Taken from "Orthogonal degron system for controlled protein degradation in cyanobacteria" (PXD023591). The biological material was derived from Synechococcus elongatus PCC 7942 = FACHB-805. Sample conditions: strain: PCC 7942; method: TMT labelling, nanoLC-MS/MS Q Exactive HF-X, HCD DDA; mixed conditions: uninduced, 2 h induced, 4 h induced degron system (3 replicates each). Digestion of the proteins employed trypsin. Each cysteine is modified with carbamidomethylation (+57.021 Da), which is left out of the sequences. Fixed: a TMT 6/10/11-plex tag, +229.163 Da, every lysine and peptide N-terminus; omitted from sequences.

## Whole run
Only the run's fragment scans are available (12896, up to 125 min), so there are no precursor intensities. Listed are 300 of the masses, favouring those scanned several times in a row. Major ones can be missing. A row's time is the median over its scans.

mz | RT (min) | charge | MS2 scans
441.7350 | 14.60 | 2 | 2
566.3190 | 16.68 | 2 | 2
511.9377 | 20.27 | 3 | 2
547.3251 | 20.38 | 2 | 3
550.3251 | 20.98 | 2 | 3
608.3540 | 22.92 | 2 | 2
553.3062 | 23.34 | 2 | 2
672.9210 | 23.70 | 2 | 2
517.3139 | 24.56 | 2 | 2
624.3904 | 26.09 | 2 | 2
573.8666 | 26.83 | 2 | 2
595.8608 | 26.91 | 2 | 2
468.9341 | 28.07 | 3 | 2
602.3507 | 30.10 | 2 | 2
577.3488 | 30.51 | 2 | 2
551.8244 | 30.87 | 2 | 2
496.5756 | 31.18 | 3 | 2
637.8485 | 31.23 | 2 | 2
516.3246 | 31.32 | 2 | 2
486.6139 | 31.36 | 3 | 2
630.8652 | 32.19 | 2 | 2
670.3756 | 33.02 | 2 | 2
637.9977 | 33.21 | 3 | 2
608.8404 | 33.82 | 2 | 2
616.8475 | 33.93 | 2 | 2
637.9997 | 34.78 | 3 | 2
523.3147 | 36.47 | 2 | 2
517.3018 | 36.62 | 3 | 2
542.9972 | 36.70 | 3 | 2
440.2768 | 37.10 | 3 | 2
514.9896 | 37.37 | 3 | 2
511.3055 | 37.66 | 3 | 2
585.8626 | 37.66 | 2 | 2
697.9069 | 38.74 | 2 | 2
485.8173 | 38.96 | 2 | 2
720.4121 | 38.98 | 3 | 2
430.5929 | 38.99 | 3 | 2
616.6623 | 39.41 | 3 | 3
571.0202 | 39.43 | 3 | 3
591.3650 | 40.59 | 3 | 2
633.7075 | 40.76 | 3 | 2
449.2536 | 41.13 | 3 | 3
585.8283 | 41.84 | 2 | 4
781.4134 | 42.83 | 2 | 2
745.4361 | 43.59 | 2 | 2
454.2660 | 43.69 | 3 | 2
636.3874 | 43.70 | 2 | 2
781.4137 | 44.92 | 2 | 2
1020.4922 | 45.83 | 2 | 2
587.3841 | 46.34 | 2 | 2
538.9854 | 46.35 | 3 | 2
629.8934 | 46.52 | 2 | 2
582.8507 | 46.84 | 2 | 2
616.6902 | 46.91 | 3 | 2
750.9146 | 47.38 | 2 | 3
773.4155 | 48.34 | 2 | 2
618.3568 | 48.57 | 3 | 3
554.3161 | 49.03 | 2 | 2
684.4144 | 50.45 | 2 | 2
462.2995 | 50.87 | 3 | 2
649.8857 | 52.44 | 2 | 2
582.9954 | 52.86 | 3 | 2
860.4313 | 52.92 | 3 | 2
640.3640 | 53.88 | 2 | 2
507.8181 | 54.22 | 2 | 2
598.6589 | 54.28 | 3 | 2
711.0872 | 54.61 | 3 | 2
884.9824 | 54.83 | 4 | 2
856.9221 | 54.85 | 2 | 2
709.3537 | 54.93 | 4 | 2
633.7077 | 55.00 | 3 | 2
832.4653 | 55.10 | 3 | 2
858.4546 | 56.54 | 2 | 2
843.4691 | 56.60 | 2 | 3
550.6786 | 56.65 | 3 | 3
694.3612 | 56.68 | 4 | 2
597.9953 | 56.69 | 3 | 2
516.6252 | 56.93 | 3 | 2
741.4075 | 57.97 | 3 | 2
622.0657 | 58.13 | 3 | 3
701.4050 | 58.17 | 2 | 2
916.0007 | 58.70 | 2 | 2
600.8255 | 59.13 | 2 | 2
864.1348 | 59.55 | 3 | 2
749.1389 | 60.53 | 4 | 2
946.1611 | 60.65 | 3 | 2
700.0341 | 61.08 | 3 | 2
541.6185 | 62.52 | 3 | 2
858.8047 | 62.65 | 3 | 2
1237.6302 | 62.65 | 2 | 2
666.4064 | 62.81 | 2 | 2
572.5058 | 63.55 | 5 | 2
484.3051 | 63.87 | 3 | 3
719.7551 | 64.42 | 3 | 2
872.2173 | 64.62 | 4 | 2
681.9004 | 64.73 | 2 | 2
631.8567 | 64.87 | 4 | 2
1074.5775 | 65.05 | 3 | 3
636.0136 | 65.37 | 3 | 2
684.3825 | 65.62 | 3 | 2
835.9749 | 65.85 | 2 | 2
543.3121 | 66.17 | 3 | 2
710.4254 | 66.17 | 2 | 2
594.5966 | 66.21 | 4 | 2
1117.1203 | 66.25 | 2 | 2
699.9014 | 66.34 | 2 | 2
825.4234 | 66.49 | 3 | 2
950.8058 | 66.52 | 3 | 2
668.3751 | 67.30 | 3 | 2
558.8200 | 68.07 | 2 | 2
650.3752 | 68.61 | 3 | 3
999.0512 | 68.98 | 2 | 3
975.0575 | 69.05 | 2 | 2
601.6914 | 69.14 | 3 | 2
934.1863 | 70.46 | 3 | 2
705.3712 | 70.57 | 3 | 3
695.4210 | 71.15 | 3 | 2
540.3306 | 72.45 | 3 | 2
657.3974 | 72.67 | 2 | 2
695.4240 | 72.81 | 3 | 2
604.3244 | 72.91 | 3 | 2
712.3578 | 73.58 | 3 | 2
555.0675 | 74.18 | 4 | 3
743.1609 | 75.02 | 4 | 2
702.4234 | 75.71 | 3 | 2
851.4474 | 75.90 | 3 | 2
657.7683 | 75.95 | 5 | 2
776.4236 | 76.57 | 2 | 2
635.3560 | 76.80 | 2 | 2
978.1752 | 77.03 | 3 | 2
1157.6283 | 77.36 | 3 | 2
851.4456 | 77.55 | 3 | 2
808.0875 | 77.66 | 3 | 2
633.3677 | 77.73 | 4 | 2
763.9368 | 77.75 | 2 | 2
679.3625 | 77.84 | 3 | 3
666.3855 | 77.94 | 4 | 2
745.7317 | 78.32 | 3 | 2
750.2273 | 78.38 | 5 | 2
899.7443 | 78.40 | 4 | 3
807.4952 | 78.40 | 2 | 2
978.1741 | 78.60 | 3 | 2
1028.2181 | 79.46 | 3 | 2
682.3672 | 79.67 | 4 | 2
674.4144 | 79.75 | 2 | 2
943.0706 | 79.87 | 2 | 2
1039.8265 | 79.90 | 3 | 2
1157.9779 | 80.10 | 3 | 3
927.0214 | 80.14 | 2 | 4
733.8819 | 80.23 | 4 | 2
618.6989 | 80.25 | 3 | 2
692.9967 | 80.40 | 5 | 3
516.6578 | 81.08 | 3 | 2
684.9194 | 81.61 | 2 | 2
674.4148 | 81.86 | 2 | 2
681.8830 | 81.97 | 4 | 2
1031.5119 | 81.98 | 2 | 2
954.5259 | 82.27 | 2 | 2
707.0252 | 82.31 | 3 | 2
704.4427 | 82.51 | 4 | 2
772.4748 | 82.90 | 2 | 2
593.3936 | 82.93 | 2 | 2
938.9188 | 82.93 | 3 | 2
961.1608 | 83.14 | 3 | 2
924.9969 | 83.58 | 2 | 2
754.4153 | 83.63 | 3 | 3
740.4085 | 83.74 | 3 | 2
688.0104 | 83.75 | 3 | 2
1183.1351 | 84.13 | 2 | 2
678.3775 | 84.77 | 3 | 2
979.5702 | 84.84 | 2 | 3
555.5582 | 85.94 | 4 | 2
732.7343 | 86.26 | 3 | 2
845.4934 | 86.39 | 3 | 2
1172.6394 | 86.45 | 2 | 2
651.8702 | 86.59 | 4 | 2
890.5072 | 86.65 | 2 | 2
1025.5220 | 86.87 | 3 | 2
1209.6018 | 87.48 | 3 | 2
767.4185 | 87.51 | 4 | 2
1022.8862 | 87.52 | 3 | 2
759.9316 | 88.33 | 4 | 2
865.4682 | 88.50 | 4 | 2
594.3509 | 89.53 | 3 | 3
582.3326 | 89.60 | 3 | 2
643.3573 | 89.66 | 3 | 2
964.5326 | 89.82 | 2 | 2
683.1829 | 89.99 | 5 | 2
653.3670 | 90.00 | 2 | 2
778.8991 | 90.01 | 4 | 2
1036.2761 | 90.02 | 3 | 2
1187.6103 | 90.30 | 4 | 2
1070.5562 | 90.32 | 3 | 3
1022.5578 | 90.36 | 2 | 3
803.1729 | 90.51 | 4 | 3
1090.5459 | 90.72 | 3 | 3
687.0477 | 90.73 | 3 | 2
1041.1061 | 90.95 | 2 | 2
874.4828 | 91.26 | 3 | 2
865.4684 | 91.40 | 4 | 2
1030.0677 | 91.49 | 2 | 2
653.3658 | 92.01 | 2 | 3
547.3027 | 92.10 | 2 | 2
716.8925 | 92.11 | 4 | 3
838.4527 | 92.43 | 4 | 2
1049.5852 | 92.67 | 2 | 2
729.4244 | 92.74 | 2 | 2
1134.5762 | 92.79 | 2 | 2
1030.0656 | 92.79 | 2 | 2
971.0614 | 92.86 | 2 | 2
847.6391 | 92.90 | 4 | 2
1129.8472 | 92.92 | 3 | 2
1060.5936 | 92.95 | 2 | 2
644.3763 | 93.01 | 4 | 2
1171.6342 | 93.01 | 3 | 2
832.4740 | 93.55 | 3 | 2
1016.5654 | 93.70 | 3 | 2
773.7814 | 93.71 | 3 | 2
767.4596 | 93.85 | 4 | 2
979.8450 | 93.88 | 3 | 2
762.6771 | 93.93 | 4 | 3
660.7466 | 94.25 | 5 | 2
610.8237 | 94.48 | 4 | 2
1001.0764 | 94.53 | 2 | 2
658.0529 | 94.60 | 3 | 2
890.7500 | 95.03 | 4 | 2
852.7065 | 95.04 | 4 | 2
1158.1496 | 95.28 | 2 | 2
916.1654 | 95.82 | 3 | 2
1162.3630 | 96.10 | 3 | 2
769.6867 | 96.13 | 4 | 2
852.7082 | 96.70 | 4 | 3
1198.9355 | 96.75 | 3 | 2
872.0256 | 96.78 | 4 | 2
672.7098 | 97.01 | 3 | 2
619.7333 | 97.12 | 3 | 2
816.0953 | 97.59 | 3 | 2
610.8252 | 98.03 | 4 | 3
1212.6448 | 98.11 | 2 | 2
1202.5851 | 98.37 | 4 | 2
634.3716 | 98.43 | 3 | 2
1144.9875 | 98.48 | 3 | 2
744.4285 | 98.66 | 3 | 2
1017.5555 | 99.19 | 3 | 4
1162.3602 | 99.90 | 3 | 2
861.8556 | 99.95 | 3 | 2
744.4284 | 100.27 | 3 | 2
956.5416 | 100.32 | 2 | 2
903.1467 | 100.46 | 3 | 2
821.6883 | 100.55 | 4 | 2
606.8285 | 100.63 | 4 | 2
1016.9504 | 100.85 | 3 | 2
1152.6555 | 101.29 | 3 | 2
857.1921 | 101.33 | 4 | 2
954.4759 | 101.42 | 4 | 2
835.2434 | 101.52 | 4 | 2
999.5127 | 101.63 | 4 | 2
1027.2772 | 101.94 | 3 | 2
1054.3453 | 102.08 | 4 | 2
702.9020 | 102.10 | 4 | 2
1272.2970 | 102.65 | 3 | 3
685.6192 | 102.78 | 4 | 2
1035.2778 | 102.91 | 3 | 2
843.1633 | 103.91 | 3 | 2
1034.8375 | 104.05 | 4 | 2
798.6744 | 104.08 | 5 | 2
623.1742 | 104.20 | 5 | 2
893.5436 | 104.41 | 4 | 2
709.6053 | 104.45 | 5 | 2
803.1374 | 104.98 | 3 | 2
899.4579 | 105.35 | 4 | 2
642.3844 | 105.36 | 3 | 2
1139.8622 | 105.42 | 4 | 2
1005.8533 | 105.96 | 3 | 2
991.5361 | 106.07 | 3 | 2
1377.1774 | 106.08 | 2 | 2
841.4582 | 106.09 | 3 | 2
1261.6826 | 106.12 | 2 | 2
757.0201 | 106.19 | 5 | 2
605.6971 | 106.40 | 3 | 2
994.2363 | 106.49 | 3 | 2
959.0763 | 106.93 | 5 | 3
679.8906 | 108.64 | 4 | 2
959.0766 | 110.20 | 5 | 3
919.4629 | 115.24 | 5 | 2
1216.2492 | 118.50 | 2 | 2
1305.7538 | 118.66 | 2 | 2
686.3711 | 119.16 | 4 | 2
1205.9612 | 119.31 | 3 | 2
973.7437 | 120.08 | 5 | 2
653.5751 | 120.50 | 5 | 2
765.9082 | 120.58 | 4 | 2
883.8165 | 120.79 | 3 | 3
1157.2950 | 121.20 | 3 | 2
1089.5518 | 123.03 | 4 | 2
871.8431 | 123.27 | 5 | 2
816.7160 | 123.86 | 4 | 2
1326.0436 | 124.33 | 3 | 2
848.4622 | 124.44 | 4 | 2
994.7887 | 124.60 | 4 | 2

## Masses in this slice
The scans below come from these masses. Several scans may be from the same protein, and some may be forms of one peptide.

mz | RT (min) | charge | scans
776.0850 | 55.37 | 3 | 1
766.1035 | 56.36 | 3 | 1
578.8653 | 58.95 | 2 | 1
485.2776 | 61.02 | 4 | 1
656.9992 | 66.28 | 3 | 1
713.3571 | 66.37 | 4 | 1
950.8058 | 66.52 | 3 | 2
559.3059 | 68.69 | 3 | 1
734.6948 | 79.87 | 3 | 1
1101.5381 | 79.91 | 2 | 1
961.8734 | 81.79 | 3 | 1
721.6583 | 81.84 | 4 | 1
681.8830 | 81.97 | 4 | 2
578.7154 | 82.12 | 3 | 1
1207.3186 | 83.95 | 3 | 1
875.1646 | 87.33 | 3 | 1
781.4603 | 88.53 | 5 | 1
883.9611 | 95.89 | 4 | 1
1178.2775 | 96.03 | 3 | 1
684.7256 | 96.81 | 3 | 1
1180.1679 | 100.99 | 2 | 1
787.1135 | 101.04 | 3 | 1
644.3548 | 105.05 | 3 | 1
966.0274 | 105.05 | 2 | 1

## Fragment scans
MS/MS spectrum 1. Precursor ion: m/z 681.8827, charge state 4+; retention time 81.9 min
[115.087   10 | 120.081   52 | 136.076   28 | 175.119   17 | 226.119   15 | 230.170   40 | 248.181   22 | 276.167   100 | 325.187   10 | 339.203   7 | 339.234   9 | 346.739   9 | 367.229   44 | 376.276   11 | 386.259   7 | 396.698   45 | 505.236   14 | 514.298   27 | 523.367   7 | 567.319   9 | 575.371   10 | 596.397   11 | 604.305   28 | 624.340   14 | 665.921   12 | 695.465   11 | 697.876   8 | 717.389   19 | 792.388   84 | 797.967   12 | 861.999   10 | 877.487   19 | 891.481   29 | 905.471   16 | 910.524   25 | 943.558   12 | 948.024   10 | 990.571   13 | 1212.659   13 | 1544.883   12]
Candidate peptides:
- HFYDLPQLLRPGDLLIVNDTR - secure, 99%
Protein: S-adenosylmethionine:tRNA ribosyltransferase-isomerase (queA, Q31KP1)
Fragment assignments: immonium F at 120.081; immonium Y at 136.076; y1 at 175.119; internal-PQ at 226.119; whole tag at 230.170; y2 at 276.167; internal-LPQ at 339.203; a1 at 339.234; b1 at 367.229; b4^2 at 396.698; y4 at 505.236; b2 at 514.298; y5 at 604.305; y6 at 717.389; b4 at 792.388; y14^2 at 797.967; y15^2 at 861.999; b13^2 at 891.481; b5 at 905.471; y16^2 at 910.524; y8 at 943.558; b14^2 at 948.024; y11 at 1212.659

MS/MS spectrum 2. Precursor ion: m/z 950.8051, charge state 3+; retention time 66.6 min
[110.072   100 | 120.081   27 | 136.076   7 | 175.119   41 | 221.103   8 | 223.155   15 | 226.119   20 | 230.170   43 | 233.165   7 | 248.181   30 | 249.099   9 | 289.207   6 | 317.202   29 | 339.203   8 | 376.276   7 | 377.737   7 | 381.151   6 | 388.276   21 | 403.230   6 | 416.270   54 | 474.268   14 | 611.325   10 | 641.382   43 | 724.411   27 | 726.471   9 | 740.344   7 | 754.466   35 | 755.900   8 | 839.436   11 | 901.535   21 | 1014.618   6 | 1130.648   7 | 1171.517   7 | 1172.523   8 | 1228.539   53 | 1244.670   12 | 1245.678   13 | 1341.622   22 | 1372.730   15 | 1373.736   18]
Candidate peptides:
- SVPQIFIDDQHIGGCDDLHALDR - secure, 99%
Protein: Glutaredoxin (Synpcc7942_2323, Q31KR6)
Fragment assignments: immonium H at 110.072; immonium F at 120.081; y1 at 175.119; internal-PQ at 226.119; whole tag at 230.170; a1 at 289.207; b1 at 317.202; internal-PQI at 339.203; internal-DQH at 381.151; a2 at 388.276; y3 at 403.230; b2 at 416.270; y4 at 474.268; y5 at 611.325; b4 at 641.382; y6 at 724.411; a5 at 726.471; b5 at 754.466; y7 at 839.436; b6 at 901.535; b7 at 1014.618; y10 at 1171.517; y10 iso1 at 1172.523; y11 at 1228.539; b9 at 1244.670; b9 iso1 at 1245.678; y12 at 1341.622; b10 at 1372.730; b10 iso1 at 1373.736

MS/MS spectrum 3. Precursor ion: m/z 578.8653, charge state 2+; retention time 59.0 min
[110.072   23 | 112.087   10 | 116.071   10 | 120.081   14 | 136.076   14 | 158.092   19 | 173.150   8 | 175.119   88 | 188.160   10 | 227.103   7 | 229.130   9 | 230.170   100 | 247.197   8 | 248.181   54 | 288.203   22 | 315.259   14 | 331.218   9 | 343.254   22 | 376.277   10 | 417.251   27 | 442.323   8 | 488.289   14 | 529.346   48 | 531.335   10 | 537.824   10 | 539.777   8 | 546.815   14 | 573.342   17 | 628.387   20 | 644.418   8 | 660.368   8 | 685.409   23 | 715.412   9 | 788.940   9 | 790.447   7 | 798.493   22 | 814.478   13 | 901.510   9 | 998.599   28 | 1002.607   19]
Candidate peptides:
- LVADGLLAR - secure, 99%
Protein: Peptide deformylase (def, Q31NJ9)
Fragment assignments: immonium R-NH3 at 112.087; y1-NH3 at 158.092; y1 at 175.119; y2-NH3 at 229.130; whole tag at 230.170; a1 at 315.259; b1 at 343.254; b2 at 442.323; y5 at 529.346; b4 at 628.387; b5 at 685.409; y7 at 715.412; b6 at 798.493; y8 at 814.478

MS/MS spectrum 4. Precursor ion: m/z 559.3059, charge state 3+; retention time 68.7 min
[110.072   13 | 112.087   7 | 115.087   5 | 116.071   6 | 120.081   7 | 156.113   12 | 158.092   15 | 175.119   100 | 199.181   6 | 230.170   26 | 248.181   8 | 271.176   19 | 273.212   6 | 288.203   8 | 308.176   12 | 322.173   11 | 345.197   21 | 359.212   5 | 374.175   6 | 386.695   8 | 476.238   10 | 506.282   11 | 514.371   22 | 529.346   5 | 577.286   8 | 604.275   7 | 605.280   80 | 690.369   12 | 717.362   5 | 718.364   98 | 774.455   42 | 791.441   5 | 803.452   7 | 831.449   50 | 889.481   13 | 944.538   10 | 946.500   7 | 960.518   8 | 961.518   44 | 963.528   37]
Candidate peptides:
- EFHEIFDVAALR - secure, 99%
Protein: Metal dependent phosphohydrolase (Synpcc7942_1377, Q31NG2)
Fragment assignments: immonium H at 110.072; immonium R-NH3 at 112.087; immonium F at 120.081; y1-NH3 at 158.092; y1 at 175.119; whole tag at 230.170; y2-NH3 at 271.176; y2 at 288.203; b3^2 at 322.173; b1 at 359.212; b4^2 at 386.695; b2 at 506.282; y5 at 529.346; y7 at 791.441
Probably co-isolated: DMEIILR, 2+, precursor 559.83. Ions: b2 at 476.238; y4 at 514.371; b3 at 605.280; b4 at 718.364; y6 at 774.455; b5 at 831.449; b6 at 944.538

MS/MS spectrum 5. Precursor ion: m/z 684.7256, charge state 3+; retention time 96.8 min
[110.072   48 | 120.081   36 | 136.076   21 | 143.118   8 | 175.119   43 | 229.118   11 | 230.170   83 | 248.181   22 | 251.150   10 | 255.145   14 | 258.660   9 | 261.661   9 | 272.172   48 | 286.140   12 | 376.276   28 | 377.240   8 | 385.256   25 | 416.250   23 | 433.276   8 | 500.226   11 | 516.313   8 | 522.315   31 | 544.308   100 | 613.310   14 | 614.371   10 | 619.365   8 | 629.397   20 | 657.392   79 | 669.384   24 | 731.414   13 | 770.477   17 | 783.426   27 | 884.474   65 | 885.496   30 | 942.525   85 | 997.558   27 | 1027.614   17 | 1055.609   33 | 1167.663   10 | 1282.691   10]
Candidate peptides:
- WQIIDGLITNFHLPR - secure, 99%
Protein: S-adenosylmethionine:tRNA ribosyltransferase-isomerase (queA, Q31KP1)
Fragment assignments: immonium H at 110.072; immonium F at 120.081; y1 at 175.119; internal-ID at 229.118; whole tag at 230.170; internal-HL at 251.150; y2-NH3 at 255.145; y4^2 at 261.661; y2 at 272.172; internal-IDG at 286.140; y3 at 385.256; b1 at 416.250; internal-TNFH at 500.226; a2 at 516.313; y4 at 522.315; b2 at 544.308; a3 at 629.397; b3 at 657.392; y5 at 669.384; b4 at 770.477; y6 at 783.426; y7 at 884.474; b5 at 885.496; b6 at 942.525; y8 at 997.558; a7 at 1027.614; b7 at 1055.609; y10 at 1167.663; y11 at 1282.691

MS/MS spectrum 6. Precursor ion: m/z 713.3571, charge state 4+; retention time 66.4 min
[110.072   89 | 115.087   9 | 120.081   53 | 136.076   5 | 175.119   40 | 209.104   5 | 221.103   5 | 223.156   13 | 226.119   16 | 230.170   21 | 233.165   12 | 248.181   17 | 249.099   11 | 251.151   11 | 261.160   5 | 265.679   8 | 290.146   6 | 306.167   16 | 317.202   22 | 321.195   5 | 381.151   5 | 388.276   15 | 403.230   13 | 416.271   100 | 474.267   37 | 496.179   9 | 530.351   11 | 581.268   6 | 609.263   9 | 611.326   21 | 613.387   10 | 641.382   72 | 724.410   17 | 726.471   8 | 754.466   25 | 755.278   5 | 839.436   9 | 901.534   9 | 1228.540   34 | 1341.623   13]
The same neutral mass as scan 2, at another charge and at about the same time. Recurring here: scan 2's y1, y3, y4, y5, y6, y7, y11 and y12.
Candidate peptides:
- SVPQIFIDDQHIGGCDDLHALDR - secure, 99%
Protein: Glutaredoxin (Synpcc7942_2323, Q31KR6)
Fragment assignments: immonium H at 110.072; immonium F at 120.081; y1 at 175.119; internal-HA at 209.104; internal-HI-CO at 223.156; internal-PQ at 226.119; whole tag at 230.170; internal-IF-CO at 233.165; internal-HI at 251.151; internal-IF at 261.160; y2 at 290.146; y5^2 at 306.167; b1 at 317.202; internal-DQH at 381.151; a2 at 388.276; y3 at 403.230; b2 at 416.271; y4 at 474.267; internal-DDQH at 496.179; y5 at 611.326; a4 at 613.387; b4 at 641.382; y6 at 724.410; a5 at 726.471; b5 at 754.466; y7 at 839.436; b6 at 901.534; y11 at 1228.540; y12 at 1341.623

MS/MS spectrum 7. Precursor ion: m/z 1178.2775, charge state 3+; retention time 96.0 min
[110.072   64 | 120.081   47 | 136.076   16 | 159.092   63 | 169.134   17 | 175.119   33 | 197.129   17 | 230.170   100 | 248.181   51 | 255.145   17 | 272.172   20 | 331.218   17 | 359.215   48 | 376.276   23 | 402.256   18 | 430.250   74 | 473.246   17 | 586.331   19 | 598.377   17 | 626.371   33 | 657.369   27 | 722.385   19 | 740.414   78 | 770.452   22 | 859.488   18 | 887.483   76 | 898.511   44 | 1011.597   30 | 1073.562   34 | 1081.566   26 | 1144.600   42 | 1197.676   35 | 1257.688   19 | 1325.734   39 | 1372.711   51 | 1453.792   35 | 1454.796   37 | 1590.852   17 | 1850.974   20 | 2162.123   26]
Candidate peptides:
- EAPVNFWAIDPVDGTTHQQWIQLALNSPR - secure, 99%
Protein: Glycosyltransferase RgtA/B/C/D-like domain-containing protein (Synpcc7942_0809, Q31Q28)
Fragment assignments: immonium H at 110.072; immonium F at 120.081; immonium W at 159.092; internal-PV-CO at 169.134; y1 at 175.119; internal-PV at 197.129; whole tag at 230.170; y2-NH3 at 255.145; y2 at 272.172; a1 at 331.218; b1 at 359.215; a2 at 402.256; b2 at 430.250; y4 at 473.246; y5 at 586.331; a4 at 598.377; b4 at 626.371; y6 at 657.369; b5 at 740.414; y7 at 770.452; a6 at 859.488; b6 at 887.483; y8 at 898.511; y9 at 1011.597; b7 at 1073.562; b8 at 1144.600; y10 at 1197.676; b9 at 1257.688; y11 at 1325.734; b10 at 1372.711; y12 at 1453.792; y12 iso1 at 1454.796; y13 at 1590.852

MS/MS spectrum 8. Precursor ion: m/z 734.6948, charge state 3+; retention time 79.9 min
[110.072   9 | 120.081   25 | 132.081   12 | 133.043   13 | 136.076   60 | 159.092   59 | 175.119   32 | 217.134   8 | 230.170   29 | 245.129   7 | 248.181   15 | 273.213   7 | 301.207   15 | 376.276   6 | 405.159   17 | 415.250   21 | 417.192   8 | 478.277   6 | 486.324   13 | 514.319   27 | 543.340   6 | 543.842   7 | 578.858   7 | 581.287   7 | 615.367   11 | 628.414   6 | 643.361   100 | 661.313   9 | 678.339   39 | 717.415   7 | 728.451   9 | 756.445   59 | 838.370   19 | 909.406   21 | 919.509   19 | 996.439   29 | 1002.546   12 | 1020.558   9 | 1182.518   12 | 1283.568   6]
Candidate peptides:
- ANVEIYTWSACPFCVR - secure, 99%
Protein: Glutaredoxin (Synpcc7942_2323, Q31KR6)
Fragment assignments: immonium F at 120.081; immonium C(cam) at 133.043; immonium Y at 136.076; immonium W at 159.092; y1 at 175.119; internal-PF-CO at 217.134; whole tag at 230.170; internal-PF at 245.129; a1 at 273.213; b1 at 301.207; internal-CPF at 405.159; b2 at 415.250; y3-NH3 at 417.192; a3 at 486.324; b3 at 514.319; y4 at 581.287; a4 at 615.367; b4 at 643.361; y5-NH3 at 661.313; y5 at 678.339; a5 at 728.451; b5 at 756.445; y6 at 838.370; y7 at 909.406; b6 at 919.509; y8 at 996.439; b7-H2O at 1002.546; b7 at 1020.558; y9 at 1182.518; y10 at 1283.568

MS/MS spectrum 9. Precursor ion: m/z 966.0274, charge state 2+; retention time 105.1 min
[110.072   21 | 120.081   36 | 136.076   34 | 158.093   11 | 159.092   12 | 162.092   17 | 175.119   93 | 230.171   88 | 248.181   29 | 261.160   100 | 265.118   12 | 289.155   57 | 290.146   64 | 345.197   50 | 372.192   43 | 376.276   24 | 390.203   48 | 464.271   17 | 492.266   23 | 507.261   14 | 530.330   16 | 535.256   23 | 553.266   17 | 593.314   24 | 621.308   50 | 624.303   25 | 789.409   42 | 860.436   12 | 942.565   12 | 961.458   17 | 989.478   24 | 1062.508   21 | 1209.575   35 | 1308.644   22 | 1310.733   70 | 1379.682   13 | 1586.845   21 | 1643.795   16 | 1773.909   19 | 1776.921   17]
Candidate peptides:
- DFEPAAEIAVELLER - secure, 99%
Protein: 5'-nucleotidase SurE (surE, Q31LH6)
Fragment assignments: immonium F at 120.081; y1-NH3 at 158.093; y1 at 175.119; whole tag at 230.171; b1 at 345.197; a2 at 464.271; b2 at 492.266; y4 at 530.330; a3 at 593.314; b3 at 621.308; b6 at 860.436; y8 at 942.565; b7 at 989.478; y12 at 1310.733; y14 at 1586.845

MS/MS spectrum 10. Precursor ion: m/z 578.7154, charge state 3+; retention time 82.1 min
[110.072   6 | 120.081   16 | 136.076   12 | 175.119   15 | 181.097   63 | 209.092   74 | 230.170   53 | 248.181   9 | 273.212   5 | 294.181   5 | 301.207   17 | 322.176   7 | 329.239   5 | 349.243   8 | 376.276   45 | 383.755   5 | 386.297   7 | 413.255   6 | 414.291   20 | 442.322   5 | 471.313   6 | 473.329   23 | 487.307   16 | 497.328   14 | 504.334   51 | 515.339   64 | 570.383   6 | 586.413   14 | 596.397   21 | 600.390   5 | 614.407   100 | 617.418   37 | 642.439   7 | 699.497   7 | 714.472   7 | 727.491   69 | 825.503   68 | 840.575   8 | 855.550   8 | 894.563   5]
Candidate peptides:
- VLLSVNIPPVPK - probable, 90%
Protein: 5'-nucleotidase SurE (surE, Q31LH6)
Fragment assignments: whole tag at 230.170; b1 at 329.239; y1 at 376.276; y5^2 at 383.755; b2 at 442.322; y2 at 473.329; b4 at 642.439; b6 at 855.550

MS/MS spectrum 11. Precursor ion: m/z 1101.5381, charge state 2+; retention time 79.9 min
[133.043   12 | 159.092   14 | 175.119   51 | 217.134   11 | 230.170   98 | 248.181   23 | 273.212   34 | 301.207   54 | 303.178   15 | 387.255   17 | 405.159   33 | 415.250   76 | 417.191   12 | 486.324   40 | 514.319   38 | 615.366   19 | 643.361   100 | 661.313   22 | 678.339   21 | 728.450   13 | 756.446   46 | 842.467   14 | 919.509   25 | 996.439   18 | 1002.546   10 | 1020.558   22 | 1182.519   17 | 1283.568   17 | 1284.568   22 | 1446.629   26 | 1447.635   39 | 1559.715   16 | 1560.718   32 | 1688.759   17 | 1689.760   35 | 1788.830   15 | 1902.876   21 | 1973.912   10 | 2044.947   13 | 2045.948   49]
Same neutral mass as scan 8, at another charge and at about the same time. Recurring here: that scan's b5, b6, b7, y1, y5, y8, y9 and y10.
Candidate peptides:
- ANVEIYTWSACPFCVR - secure, 99%
Protein: Glutaredoxin (Synpcc7942_2323, Q31KR6)
Fragment assignments: immonium C(cam) at 133.043; immonium W at 159.092; y1 at 175.119; whole tag at 230.170; a1 at 273.212; b1 at 301.207; a2 at 387.255; internal-CPF at 405.159; b2 at 415.250; y3-NH3 at 417.191; a3 at 486.324; b3 at 514.319; a4 at 615.366; b4 at 643.361; y5-NH3 at 661.313; y5 at 678.339; a5 at 728.450; b5 at 756.446; b6 at 919.509; y8 at 996.439; b7-H2O at 1002.546; b7 at 1020.558; y9 at 1182.519; y10 at 1283.568; y10 iso1 at 1284.568; y11 at 1446.629; y11 iso1 at 1447.635; y12 at 1559.715; y13 at 1688.759

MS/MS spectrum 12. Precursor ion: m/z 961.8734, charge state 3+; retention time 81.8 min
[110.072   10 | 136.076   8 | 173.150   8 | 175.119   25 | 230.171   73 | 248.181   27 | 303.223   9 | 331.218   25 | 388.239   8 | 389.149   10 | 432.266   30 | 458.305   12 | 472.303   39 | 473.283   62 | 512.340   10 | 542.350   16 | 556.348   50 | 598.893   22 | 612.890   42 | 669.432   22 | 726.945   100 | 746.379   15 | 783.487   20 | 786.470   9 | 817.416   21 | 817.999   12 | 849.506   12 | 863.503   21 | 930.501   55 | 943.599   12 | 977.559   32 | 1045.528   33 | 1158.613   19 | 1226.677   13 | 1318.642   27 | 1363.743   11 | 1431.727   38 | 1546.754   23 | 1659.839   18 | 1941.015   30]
Candidate peptides:
- TTPGKPAIIDLCIDLASADQLGR - secure, 99%
Protein: Metal dependent phosphohydrolase (Synpcc7942_1377, Q31NG2)
Fragment assignments: y1 at 175.119; whole tag at 230.171; a1 at 303.223; b1 at 331.218; internal-DLC at 389.149; b2 at 432.266; b5^2 at 472.303; y4 at 473.283; internal-PGK at 512.340; b7^2 at 556.348; b8^2 at 612.890; b9^2 at 669.432; b10^2 at 726.945; y7 at 746.379; b11^2 at 783.487; y8 at 817.416; b12^2 at 863.503; y9 at 930.501; b5 at 943.599; b14^2 at 977.559; y10 at 1045.528; y11 at 1158.613; y21^2 at 1226.677; y12 at 1318.642; y13 at 1431.727; y14 at 1546.754; y15 at 1659.839; y18 at 1941.015

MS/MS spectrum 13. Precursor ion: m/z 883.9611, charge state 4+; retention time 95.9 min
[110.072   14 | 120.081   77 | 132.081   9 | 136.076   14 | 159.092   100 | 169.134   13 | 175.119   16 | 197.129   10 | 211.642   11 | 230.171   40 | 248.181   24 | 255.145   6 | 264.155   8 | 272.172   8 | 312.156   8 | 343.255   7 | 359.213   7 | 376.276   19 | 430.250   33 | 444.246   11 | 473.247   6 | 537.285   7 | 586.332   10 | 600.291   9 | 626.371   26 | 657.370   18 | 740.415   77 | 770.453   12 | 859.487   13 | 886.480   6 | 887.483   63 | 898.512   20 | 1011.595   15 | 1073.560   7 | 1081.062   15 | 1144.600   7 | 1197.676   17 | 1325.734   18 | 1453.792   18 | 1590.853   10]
The same neutral mass as scan 7, at another charge and at about the same time. The peaks in common include scan 7's y6, y7, y8, y9, y10, y11, y12 and y13.
Candidate peptides:
- EAPVNFWAIDPVDGTTHQQWIQLALNSPR - secure, 99%
Protein: Glycosyltransferase RgtA/B/C/D-like domain-containing protein (Synpcc7942_0809, Q31Q28)
Fragment assignments: immonium H at 110.072; immonium F at 120.081; immonium W at 159.092; internal-PV-CO at 169.134; y1 at 175.119; internal-PV at 197.129; whole tag at 230.171; y2-NH3 at 255.145; y2 at 272.172; internal-DPV at 312.156; b1 at 359.213; b2 at 430.250; y4 at 473.247; y5 at 586.332; b4 at 626.371; y6 at 657.370; b5 at 740.415; y7 at 770.453; a6 at 859.487; b6 at 887.483; y8 at 898.512; y9 at 1011.595; b7 at 1073.560; y19^2 at 1081.062; b8 at 1144.600; y10 at 1197.676; y11 at 1325.734; y12 at 1453.792; y13 at 1590.853

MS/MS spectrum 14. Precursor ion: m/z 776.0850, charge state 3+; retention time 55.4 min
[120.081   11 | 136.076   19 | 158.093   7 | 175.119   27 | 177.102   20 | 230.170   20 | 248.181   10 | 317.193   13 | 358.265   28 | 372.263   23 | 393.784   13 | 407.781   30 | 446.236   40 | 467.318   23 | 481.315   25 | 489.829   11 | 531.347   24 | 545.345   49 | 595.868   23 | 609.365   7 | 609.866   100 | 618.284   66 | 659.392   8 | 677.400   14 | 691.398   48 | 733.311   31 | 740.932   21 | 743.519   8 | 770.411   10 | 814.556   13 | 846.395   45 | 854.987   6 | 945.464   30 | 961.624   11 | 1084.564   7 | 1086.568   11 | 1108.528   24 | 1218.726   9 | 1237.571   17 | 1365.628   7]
Candidate peptides:
- KGVAFQEYVIDGDEAAR - secure, 99%
Protein: Glutaredoxin (Synpcc7942_2323, Q31KR6)
Fragment assignments: immonium F at 120.081; immonium Y at 136.076; y1-NH3 at 158.093; y1 at 175.119; whole tag at 230.170; y3 at 317.193; b3^2 at 372.263; b4^2 at 407.781; y4 at 446.236; b5^2 at 481.315; b6^2 at 545.345; b7^2 at 609.866; y6 at 618.284; b8^2 at 691.398; y7 at 733.311; b9^2 at 740.932; b3 at 743.519; p-NH3^3 at 770.411; b4 at 814.556; y8 at 846.395; b11^2 at 854.987; y9 at 945.464; b5 at 961.624; y10 at 1108.528; b7 at 1218.726; y11 at 1237.571; y12 at 1365.628

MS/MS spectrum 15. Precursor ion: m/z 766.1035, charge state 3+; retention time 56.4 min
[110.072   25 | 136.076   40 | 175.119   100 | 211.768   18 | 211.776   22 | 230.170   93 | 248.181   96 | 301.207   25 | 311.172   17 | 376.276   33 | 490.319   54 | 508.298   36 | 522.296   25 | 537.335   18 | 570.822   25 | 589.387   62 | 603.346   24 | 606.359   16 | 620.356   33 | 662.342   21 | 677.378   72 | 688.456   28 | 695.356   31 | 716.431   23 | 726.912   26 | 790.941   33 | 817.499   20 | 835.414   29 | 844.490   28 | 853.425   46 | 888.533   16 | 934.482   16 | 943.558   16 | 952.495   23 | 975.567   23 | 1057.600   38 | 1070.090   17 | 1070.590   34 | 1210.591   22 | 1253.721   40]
Candidate peptides:
- APRPQTYPVNVQITVLDR - secure, 99%
Protein: Metal dependent phosphohydrolase (Synpcc7942_1377, Q31NG2)
Fragment assignments: immonium Y at 136.076; y1 at 175.119; whole tag at 230.170; b1 at 301.207; internal-PVN at 311.172; b7^2 at 522.296; b3-NH3 at 537.335; b8^2 at 570.822; y5 at 603.346; b9^2 at 620.356; b10^2 at 677.378; y6 at 716.431; b11^2 at 726.912; b12^2 at 790.941; y7 at 844.490; y8 at 943.558; y9 at 1057.600; y11 at 1253.721
Probably co-isolated: QSSYASVSGNLSAEVVNK, 3+, precursor 766.75. Ions: y1 at 376.276; y2 at 490.319; y3 at 589.387; y4 at 688.456; b4 at 695.356; y5 at 817.499; b6 at 853.425; y6 at 888.533; b7 at 952.495; y7 at 975.567; b10 at 1210.591

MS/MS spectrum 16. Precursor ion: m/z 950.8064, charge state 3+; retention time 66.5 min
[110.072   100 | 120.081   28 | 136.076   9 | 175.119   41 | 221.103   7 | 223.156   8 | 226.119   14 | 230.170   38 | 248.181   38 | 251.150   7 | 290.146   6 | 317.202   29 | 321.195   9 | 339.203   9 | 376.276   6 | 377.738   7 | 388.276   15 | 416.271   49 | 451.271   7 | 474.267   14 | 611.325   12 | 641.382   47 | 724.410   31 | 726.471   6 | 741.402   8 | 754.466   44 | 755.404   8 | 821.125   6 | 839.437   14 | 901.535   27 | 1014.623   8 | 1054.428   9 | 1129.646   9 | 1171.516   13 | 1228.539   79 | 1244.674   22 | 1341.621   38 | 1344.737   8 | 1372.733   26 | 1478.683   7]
The same neutral mass as scan 6, in a different charge state and at about the same time. Shared peaks include scan 6's y1, y2, y4, y5, y6, y7, y11 and y12.
Candidate peptides:
- SVPQIFIDDQHIGGCDDLHALDR - secure, 99%
Protein: Glutaredoxin (Synpcc7942_2323, Q31KR6)
Fragment assignments: immonium H at 110.072; immonium F at 120.081; y1 at 175.119; internal-HI-CO at 223.156; internal-PQ at 226.119; whole tag at 230.170; internal-HI at 251.150; y2 at 290.146; b1 at 317.202; internal-PQI at 339.203; a2 at 388.276; b2 at 416.271; y4 at 474.267; y5 at 611.325; b4 at 641.382; y6 at 724.410; a5 at 726.471; b5 at 754.466; b11^2 at 755.404; y7 at 839.437; b6 at 901.535; b7 at 1014.623; b8 at 1129.646; y10 at 1171.516; y11 at 1228.539; b9 at 1244.674; y12 at 1341.621; a10 at 1344.737; b10 at 1372.733; y13 at 1478.683

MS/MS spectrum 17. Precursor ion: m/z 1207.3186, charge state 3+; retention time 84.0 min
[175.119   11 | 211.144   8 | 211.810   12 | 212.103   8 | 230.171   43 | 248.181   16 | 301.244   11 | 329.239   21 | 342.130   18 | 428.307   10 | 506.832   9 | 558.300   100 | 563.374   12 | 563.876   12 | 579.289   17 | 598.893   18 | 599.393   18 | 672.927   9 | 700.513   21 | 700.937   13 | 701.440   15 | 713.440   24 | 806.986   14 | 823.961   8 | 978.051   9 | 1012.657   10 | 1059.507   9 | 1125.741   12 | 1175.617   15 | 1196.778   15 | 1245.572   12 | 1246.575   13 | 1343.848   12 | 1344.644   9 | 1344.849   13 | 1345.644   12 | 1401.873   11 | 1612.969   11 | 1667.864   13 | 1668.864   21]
Candidate peptides:
- LKPGSAIAFGPNPEDPLLVADVEASDPATGGR - probable, 90%
Protein: S-adenosylmethionine:tRNA ribosyltransferase-isomerase (queA, Q31KP1)
Fragment assignments: y1 at 175.119; internal-PL at 211.144; internal-PN at 212.103; whole tag at 230.171; internal-PED at 342.130; b6^2 at 506.832; y6 at 558.300; b7^2 at 563.374; b7^2 iso1 at 563.876; b8^2 at 598.893; b8^2 iso1 at 599.393; b2 at 700.513; b10^2 at 700.937; b10^2 iso1 at 701.440; b6 at 1012.657; y11 at 1059.507; b7 at 1125.741; b8 at 1196.778; y13 at 1245.572; y13 iso1 at 1246.575; b9 at 1343.848; y14 at 1344.644; b9 iso1 at 1344.849; y14 iso1 at 1345.644; y17 at 1667.864; y17 iso1 at 1668.864

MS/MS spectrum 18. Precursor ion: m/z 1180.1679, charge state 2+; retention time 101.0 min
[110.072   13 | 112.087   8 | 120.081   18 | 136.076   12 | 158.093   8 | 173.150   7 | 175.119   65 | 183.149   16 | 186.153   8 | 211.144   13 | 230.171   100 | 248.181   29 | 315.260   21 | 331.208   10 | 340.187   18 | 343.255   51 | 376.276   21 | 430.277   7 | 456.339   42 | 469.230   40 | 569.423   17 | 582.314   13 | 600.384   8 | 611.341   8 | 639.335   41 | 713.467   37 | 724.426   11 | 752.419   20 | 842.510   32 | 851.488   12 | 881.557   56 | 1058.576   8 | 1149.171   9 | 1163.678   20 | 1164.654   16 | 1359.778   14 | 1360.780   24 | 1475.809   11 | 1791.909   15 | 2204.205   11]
Candidate peptides:
- LLISNDDGVFALGIQTLANR - probable, 90%
Protein: 5'-nucleotidase SurE (surE, Q31LH6)
Fragment assignments: immonium R-NH3 at 112.087; immonium F at 120.081; y1-NH3 at 158.093; y1 at 175.119; whole tag at 230.171; a1 at 315.260; b1 at 343.255; b2 at 456.339; b3 at 569.423; y13 at 1359.778

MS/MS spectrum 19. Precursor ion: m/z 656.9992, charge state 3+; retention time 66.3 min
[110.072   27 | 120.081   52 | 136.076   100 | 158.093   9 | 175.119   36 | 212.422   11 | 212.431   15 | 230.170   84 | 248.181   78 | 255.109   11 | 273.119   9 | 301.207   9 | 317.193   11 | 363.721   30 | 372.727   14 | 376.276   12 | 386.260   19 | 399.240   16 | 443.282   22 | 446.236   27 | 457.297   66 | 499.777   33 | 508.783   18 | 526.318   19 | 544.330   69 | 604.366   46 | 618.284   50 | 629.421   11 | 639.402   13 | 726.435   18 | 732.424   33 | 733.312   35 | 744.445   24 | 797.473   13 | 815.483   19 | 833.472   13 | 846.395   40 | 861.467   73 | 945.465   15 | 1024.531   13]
Compared with scan 14, this peptide measures about 357.26 Da lighter. Recurring here: scan 14's y1, y3, y4, y6, y7, y8 and y9. Shifted by that mass: that scan's b3 to 386.260 (b2 here), b4 to 457.297 (b3 here), b5 to 604.366 (b4 here), b7 to 861.467 (b6 here).
Candidate peptides:
- GVAFQEYVIDGDEAAR - secure, 99%
Protein: Glutaredoxin (Synpcc7942_2323, Q31KR6)
Fragment assignments: immonium F at 120.081; immonium Y at 136.076; y1-NH3 at 158.093; y1 at 175.119; whole tag at 230.170; y3 at 317.193; b2 at 386.260; y4 at 446.236; b3 at 457.297; b4 at 604.366; y6 at 618.284; b5 at 732.424; y7 at 733.312; a6 at 833.472; y8 at 846.395; b6 at 861.467; y9 at 945.465; b7 at 1024.531

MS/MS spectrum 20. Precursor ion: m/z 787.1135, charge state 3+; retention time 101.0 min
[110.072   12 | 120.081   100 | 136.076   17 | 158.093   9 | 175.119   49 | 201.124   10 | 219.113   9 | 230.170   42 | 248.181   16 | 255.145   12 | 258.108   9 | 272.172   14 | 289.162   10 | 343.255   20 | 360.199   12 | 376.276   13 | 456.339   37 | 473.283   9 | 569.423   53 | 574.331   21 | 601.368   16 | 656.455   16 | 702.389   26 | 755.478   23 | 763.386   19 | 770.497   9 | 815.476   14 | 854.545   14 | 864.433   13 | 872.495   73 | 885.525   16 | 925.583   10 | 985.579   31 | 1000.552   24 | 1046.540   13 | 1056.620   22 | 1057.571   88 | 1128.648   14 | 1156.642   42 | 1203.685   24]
Same neutral mass as scan 18, at another charge and at about the same time. Recurring here: scan 18's b1, b2, b3 and y1.
Candidate peptides:
- LLISNDDGVFALGIQTLANR - secure, 99%
Protein: 5'-nucleotidase SurE (surE, Q31LH6)
Fragment assignments: immonium F at 120.081; y1-NH3 at 158.093; y1 at 175.119; internal-IS at 201.124; internal-FA at 219.113; whole tag at 230.170; y2 at 289.162; b1 at 343.255; y3 at 360.199; b2 at 456.339; y4 at 473.283; b3 at 569.423; y5 at 574.331; b4 at 656.455; y6 at 702.389; b5 at 770.497; y7 at 815.476; y8 at 872.495; b6 at 885.525; y9 at 985.579; b7 at 1000.552; y10 at 1056.620; b8 at 1057.571; a9 at 1128.648; b9 at 1156.642; y11 at 1203.685

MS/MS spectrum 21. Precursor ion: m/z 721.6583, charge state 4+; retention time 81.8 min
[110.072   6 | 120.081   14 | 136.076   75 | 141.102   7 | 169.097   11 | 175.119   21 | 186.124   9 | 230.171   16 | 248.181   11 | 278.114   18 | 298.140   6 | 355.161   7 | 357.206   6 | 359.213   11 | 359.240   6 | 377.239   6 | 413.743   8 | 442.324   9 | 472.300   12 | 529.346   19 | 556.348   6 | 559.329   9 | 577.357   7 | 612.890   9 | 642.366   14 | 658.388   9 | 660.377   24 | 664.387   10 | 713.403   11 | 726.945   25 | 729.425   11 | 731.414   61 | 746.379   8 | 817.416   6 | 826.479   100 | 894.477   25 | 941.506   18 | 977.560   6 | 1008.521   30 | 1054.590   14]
The same neutral mass as scan 12, at another charge and at about the same time. Recurring here: that scan's b5^2, b7^2, b8^2, b10^2, b14^2, y1, y7 and y8.
Candidate peptides:
- TTPGKPAIIDLCIDLASADQLGR - probable, 90%
Protein: Metal dependent phosphohydrolase (Synpcc7942_1377, Q31NG2)
Fragment assignments: y1 at 175.119; whole tag at 230.171; b5^2 at 472.300; b7^2 at 556.348; b8^2 at 612.890; b10^2 at 726.945; y7 at 746.379; y8 at 817.416; b14^2 at 977.560
Probably co-isolated: EISTAYNVLDPAEGIALR, 3+, precursor 721.06. Ions: y3 at 359.240; y5 at 529.346; b3 at 559.329; y6 at 658.388; b4 at 660.377; y7 at 729.425; b5 at 731.414; y8 at 826.479; b6 at 894.477; y9 at 941.506; b7 at 1008.521; y10 at 1054.590

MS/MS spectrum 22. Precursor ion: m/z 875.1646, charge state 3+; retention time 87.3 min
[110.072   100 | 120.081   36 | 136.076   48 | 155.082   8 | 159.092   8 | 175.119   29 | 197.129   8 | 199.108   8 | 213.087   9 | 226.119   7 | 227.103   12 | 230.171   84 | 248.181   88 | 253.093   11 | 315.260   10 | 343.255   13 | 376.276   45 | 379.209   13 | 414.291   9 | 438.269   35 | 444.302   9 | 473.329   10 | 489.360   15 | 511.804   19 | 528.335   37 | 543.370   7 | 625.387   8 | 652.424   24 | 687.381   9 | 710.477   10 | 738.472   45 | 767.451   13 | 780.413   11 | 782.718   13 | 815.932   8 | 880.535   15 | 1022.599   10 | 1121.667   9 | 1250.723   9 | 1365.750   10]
Candidate peptides:
- IANPLHFVHDGEALLDYLK - secure, 99%
Protein: Response regulator receiver domain protein (CheY-like) (Synpcc7942_1356, Q31NI3)
Fragment assignments: immonium H at 110.072; immonium F at 120.081; immonium Y at 136.076; whole tag at 230.171; internal-HD at 253.093; a1 at 315.260; b1 at 343.255; y1 at 376.276; b2 at 414.291; b6^2 at 438.269; y2 at 489.360; b7^2 at 511.804; b3 at 528.335; b4 at 625.387; y3 at 652.424; b10^2 at 687.381; a5 at 710.477; b5 at 738.472; y4 at 767.451; b12^2 at 780.413; b13^2 at 815.932; y5 at 880.535; b7 at 1022.599; b8 at 1121.667; y9 at 1250.723; y10 at 1365.750

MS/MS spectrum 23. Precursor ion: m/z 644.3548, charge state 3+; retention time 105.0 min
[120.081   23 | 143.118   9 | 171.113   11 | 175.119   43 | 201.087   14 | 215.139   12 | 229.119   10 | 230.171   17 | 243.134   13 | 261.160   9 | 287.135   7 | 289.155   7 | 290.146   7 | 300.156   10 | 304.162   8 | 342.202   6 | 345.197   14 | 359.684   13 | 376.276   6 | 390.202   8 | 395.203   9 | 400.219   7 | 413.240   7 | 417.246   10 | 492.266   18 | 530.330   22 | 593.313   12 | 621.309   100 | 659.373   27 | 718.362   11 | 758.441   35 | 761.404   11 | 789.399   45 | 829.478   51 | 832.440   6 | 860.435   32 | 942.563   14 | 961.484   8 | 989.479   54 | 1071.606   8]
Same neutral mass as scan 9, in a different charge state and at about the same time. Shared peaks include scan 9's b1, b2, b3, b6, b7, y1, y4 and y8.
Candidate peptides:
- DFEPAAEIAVELLER - probable, 90%
Protein: 5'-nucleotidase SurE (surE, Q31LH6)
Fragment assignments: immonium F at 120.081; internal-AV-CO at 143.118; internal-AV at 171.113; y1 at 175.119; internal-AE at 201.087; internal-EI-CO at 215.139; internal-VE at 229.119; whole tag at 230.171; internal-EI at 243.134; y2-NH3 at 287.135; internal-AVE at 300.156; y2 at 304.162; internal-VEL at 342.202; b1 at 345.197; y3-NH3 at 400.219; internal-EIAV at 413.240; y3 at 417.246; b2 at 492.266; y4 at 530.330; a3 at 593.313; b3 at 621.309; y5 at 659.373; b4 at 718.362; y6 at 758.441; a5 at 761.404; b5 at 789.399; y7 at 829.478; a6 at 832.440; b6 at 860.435; y8 at 942.563; a7 at 961.484; b7 at 989.479; y9 at 1071.606

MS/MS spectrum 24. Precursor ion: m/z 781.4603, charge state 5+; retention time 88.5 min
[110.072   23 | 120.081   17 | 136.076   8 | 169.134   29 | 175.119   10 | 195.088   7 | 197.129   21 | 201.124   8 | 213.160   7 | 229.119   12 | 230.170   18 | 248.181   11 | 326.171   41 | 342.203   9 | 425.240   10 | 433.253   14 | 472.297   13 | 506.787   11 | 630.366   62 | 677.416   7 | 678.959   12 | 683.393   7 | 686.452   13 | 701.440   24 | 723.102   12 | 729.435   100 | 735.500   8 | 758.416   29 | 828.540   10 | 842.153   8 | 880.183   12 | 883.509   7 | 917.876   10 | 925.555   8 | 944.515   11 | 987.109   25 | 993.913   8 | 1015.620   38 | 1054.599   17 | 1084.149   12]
Candidate peptides:
- IETGVPVEVLLVEEHGPGYWLTLVKPGKR - secure, 99%
Protein: S-adenosylmethionine:tRNA ribosyltransferase-isomerase (queA, Q31KP1)
Fragment assignments: immonium H at 110.072; immonium Y at 136.076; internal-VP-CO at 169.134; y1 at 175.119; internal-HG at 195.088; internal-VP at 197.129; internal-VE-CO at 201.124; internal-VL at 213.160; internal-VE at 229.119; whole tag at 230.170; internal-PVE at 326.171; internal-EVL at 342.203; internal-VPVE at 425.240; b2 at 472.297; b4 at 630.366; y14^3 at 677.416; y8^2 at 678.959; y4 at 686.452; a5 at 701.440; y15^3 at 723.102; b5 at 729.435; y9^2 at 735.500; y10^2 at 828.540; y18^3 at 842.153; b7 at 925.555; y13^2 at 987.109; y14^2 at 1015.620; b8 at 1054.599; y15^2 at 1084.149
Probably co-isolated: EIPNVTFAADLSVPTINTGR, 3+, precursor 782.10. Ions: b4 at 683.393; y7 at 758.416; b6 at 883.509; y9 at 944.515

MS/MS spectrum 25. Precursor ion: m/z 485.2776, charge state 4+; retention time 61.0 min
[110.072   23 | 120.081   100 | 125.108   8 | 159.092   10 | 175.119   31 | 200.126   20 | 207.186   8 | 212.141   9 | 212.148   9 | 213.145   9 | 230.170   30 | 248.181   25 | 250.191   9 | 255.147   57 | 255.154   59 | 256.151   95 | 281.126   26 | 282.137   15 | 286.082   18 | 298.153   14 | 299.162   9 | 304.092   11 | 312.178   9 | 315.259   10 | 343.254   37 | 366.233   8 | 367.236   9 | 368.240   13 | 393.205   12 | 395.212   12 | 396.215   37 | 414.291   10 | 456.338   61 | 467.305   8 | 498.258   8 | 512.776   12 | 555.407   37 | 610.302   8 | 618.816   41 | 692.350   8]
Candidate peptides:
- LLVFPDREQLWHR - secure, 99%
Protein: S-adenosylmethionine:tRNA ribosyltransferase-isomerase (queA, Q31KP1)
Fragment assignments: immonium H at 110.072; immonium F at 120.081; immonium W at 159.092; y1 at 175.119; whole tag at 230.170; y2 at 312.178; a1 at 315.259; b1 at 343.254; b2 at 456.338; y3 at 498.258; y7^2 at 512.776; b3 at 555.407; y9-NH3^2 at 610.302; y9^2 at 618.816; y10^2 at 692.350

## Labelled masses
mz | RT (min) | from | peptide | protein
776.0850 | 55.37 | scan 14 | KGVAFQEYVIDGDEAAR | Glutaredoxin (Q31KR6)
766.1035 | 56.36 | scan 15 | APRPQTYPVNVQITVLDR | Metal dependent phosphohydrolase (Q31NG2)
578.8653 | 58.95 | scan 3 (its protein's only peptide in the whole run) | LVADGLLAR | def (rests on one peptide)
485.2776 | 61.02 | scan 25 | LLVFPDREQLWHR | queA
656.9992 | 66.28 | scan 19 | GVAFQEYVIDGDEAAR | Glutaredoxin (Q31KR6)
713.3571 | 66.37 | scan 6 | SVPQIFIDDQHIGGCDDLHALDR | Glutaredoxin (Q31KR6)
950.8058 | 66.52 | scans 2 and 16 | SVPQIFIDDQHIGGCDDLHALDR | Glutaredoxin (Q31KR6)
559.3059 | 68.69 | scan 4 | EFHEIFDVAALR | Metal dependent phosphohydrolase (Q31NG2)
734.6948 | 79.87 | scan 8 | ANVEIYTWSACPFCVR | Glutaredoxin (Q31KR6)
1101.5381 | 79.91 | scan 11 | ANVEIYTWSACPFCVR | Glutaredoxin (Q31KR6)
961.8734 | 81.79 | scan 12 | TTPGKPAIIDLCIDLASADQLGR | Metal dependent phosphohydrolase (Q31NG2)
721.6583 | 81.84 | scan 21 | TTPGKPAIIDLCIDLASADQLGR | Metal dependent phosphohydrolase (Q31NG2)
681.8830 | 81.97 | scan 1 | HFYDLPQLLRPGDLLIVNDTR | queA
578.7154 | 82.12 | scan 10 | VLLSVNIPPVPK | surE
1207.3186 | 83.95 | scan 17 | LKPGSAIAFGPNPEDPLLVADVEASDPATGGR | queA
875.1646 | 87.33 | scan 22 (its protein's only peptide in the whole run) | IANPLHFVHDGEALLDYLK | Response regulator receiver domain protein (CheY-like) (Q31NI3) (rests on one peptide)
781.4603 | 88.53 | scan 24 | IETGVPVEVLLVEEHGPGYWLTLVKPGKR | queA
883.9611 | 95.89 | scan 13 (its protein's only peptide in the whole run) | EAPVNFWAIDPVDGTTHQQWIQLALNSPR | Glycosyltransferase RgtA/B/C/D-like domain-containing protein (Q31Q28) (rests on one peptide)
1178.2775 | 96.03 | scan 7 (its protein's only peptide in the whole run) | EAPVNFWAIDPVDGTTHQQWIQLALNSPR | Glycosyltransferase RgtA/B/C/D-like domain-containing protein (Q31Q28) (rests on one peptide)
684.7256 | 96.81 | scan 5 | WQIIDGLITNFHLPR | queA
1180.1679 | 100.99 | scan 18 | LLISNDDGVFALGIQTLANR | surE
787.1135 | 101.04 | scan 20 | LLISNDDGVFALGIQTLANR | surE
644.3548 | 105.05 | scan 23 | DFEPAAEIAVELLER | surE
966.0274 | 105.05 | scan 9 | DFEPAAEIAVELLER | surE

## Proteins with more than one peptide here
- Scans 1, 5, 17, 24 and 25: 5 peptides of S-adenosylmethionine:tRNA ribosyltransferase-isomerase (queA, Q31KP1). These scans cover residues 36-69, 80-140 and 299-313 of its 359 residues.
- Scans 2, 6, 8, 11, 14, 16 and 19: 4 peptides of Glutaredoxin (Synpcc7942_2323, Q31KR6). These scans cover residues 2-17, 25-41 and 53-75 of its 87 residues.
- Scans 4, 12, 15 and 21: 3 peptides of Metal dependent phosphohydrolase (Synpcc7942_1377, Q31NG2). These scans cover residues 291-302, 690-707 and 732-754 of its 779 residues.
- Scans 9, 10, 18, 20 and 23: 3 peptides of 5'-nucleotidase SurE (surE, Q31LH6). These scans cover residues 3-22, 138-152 and 161-172 of its 258 residues.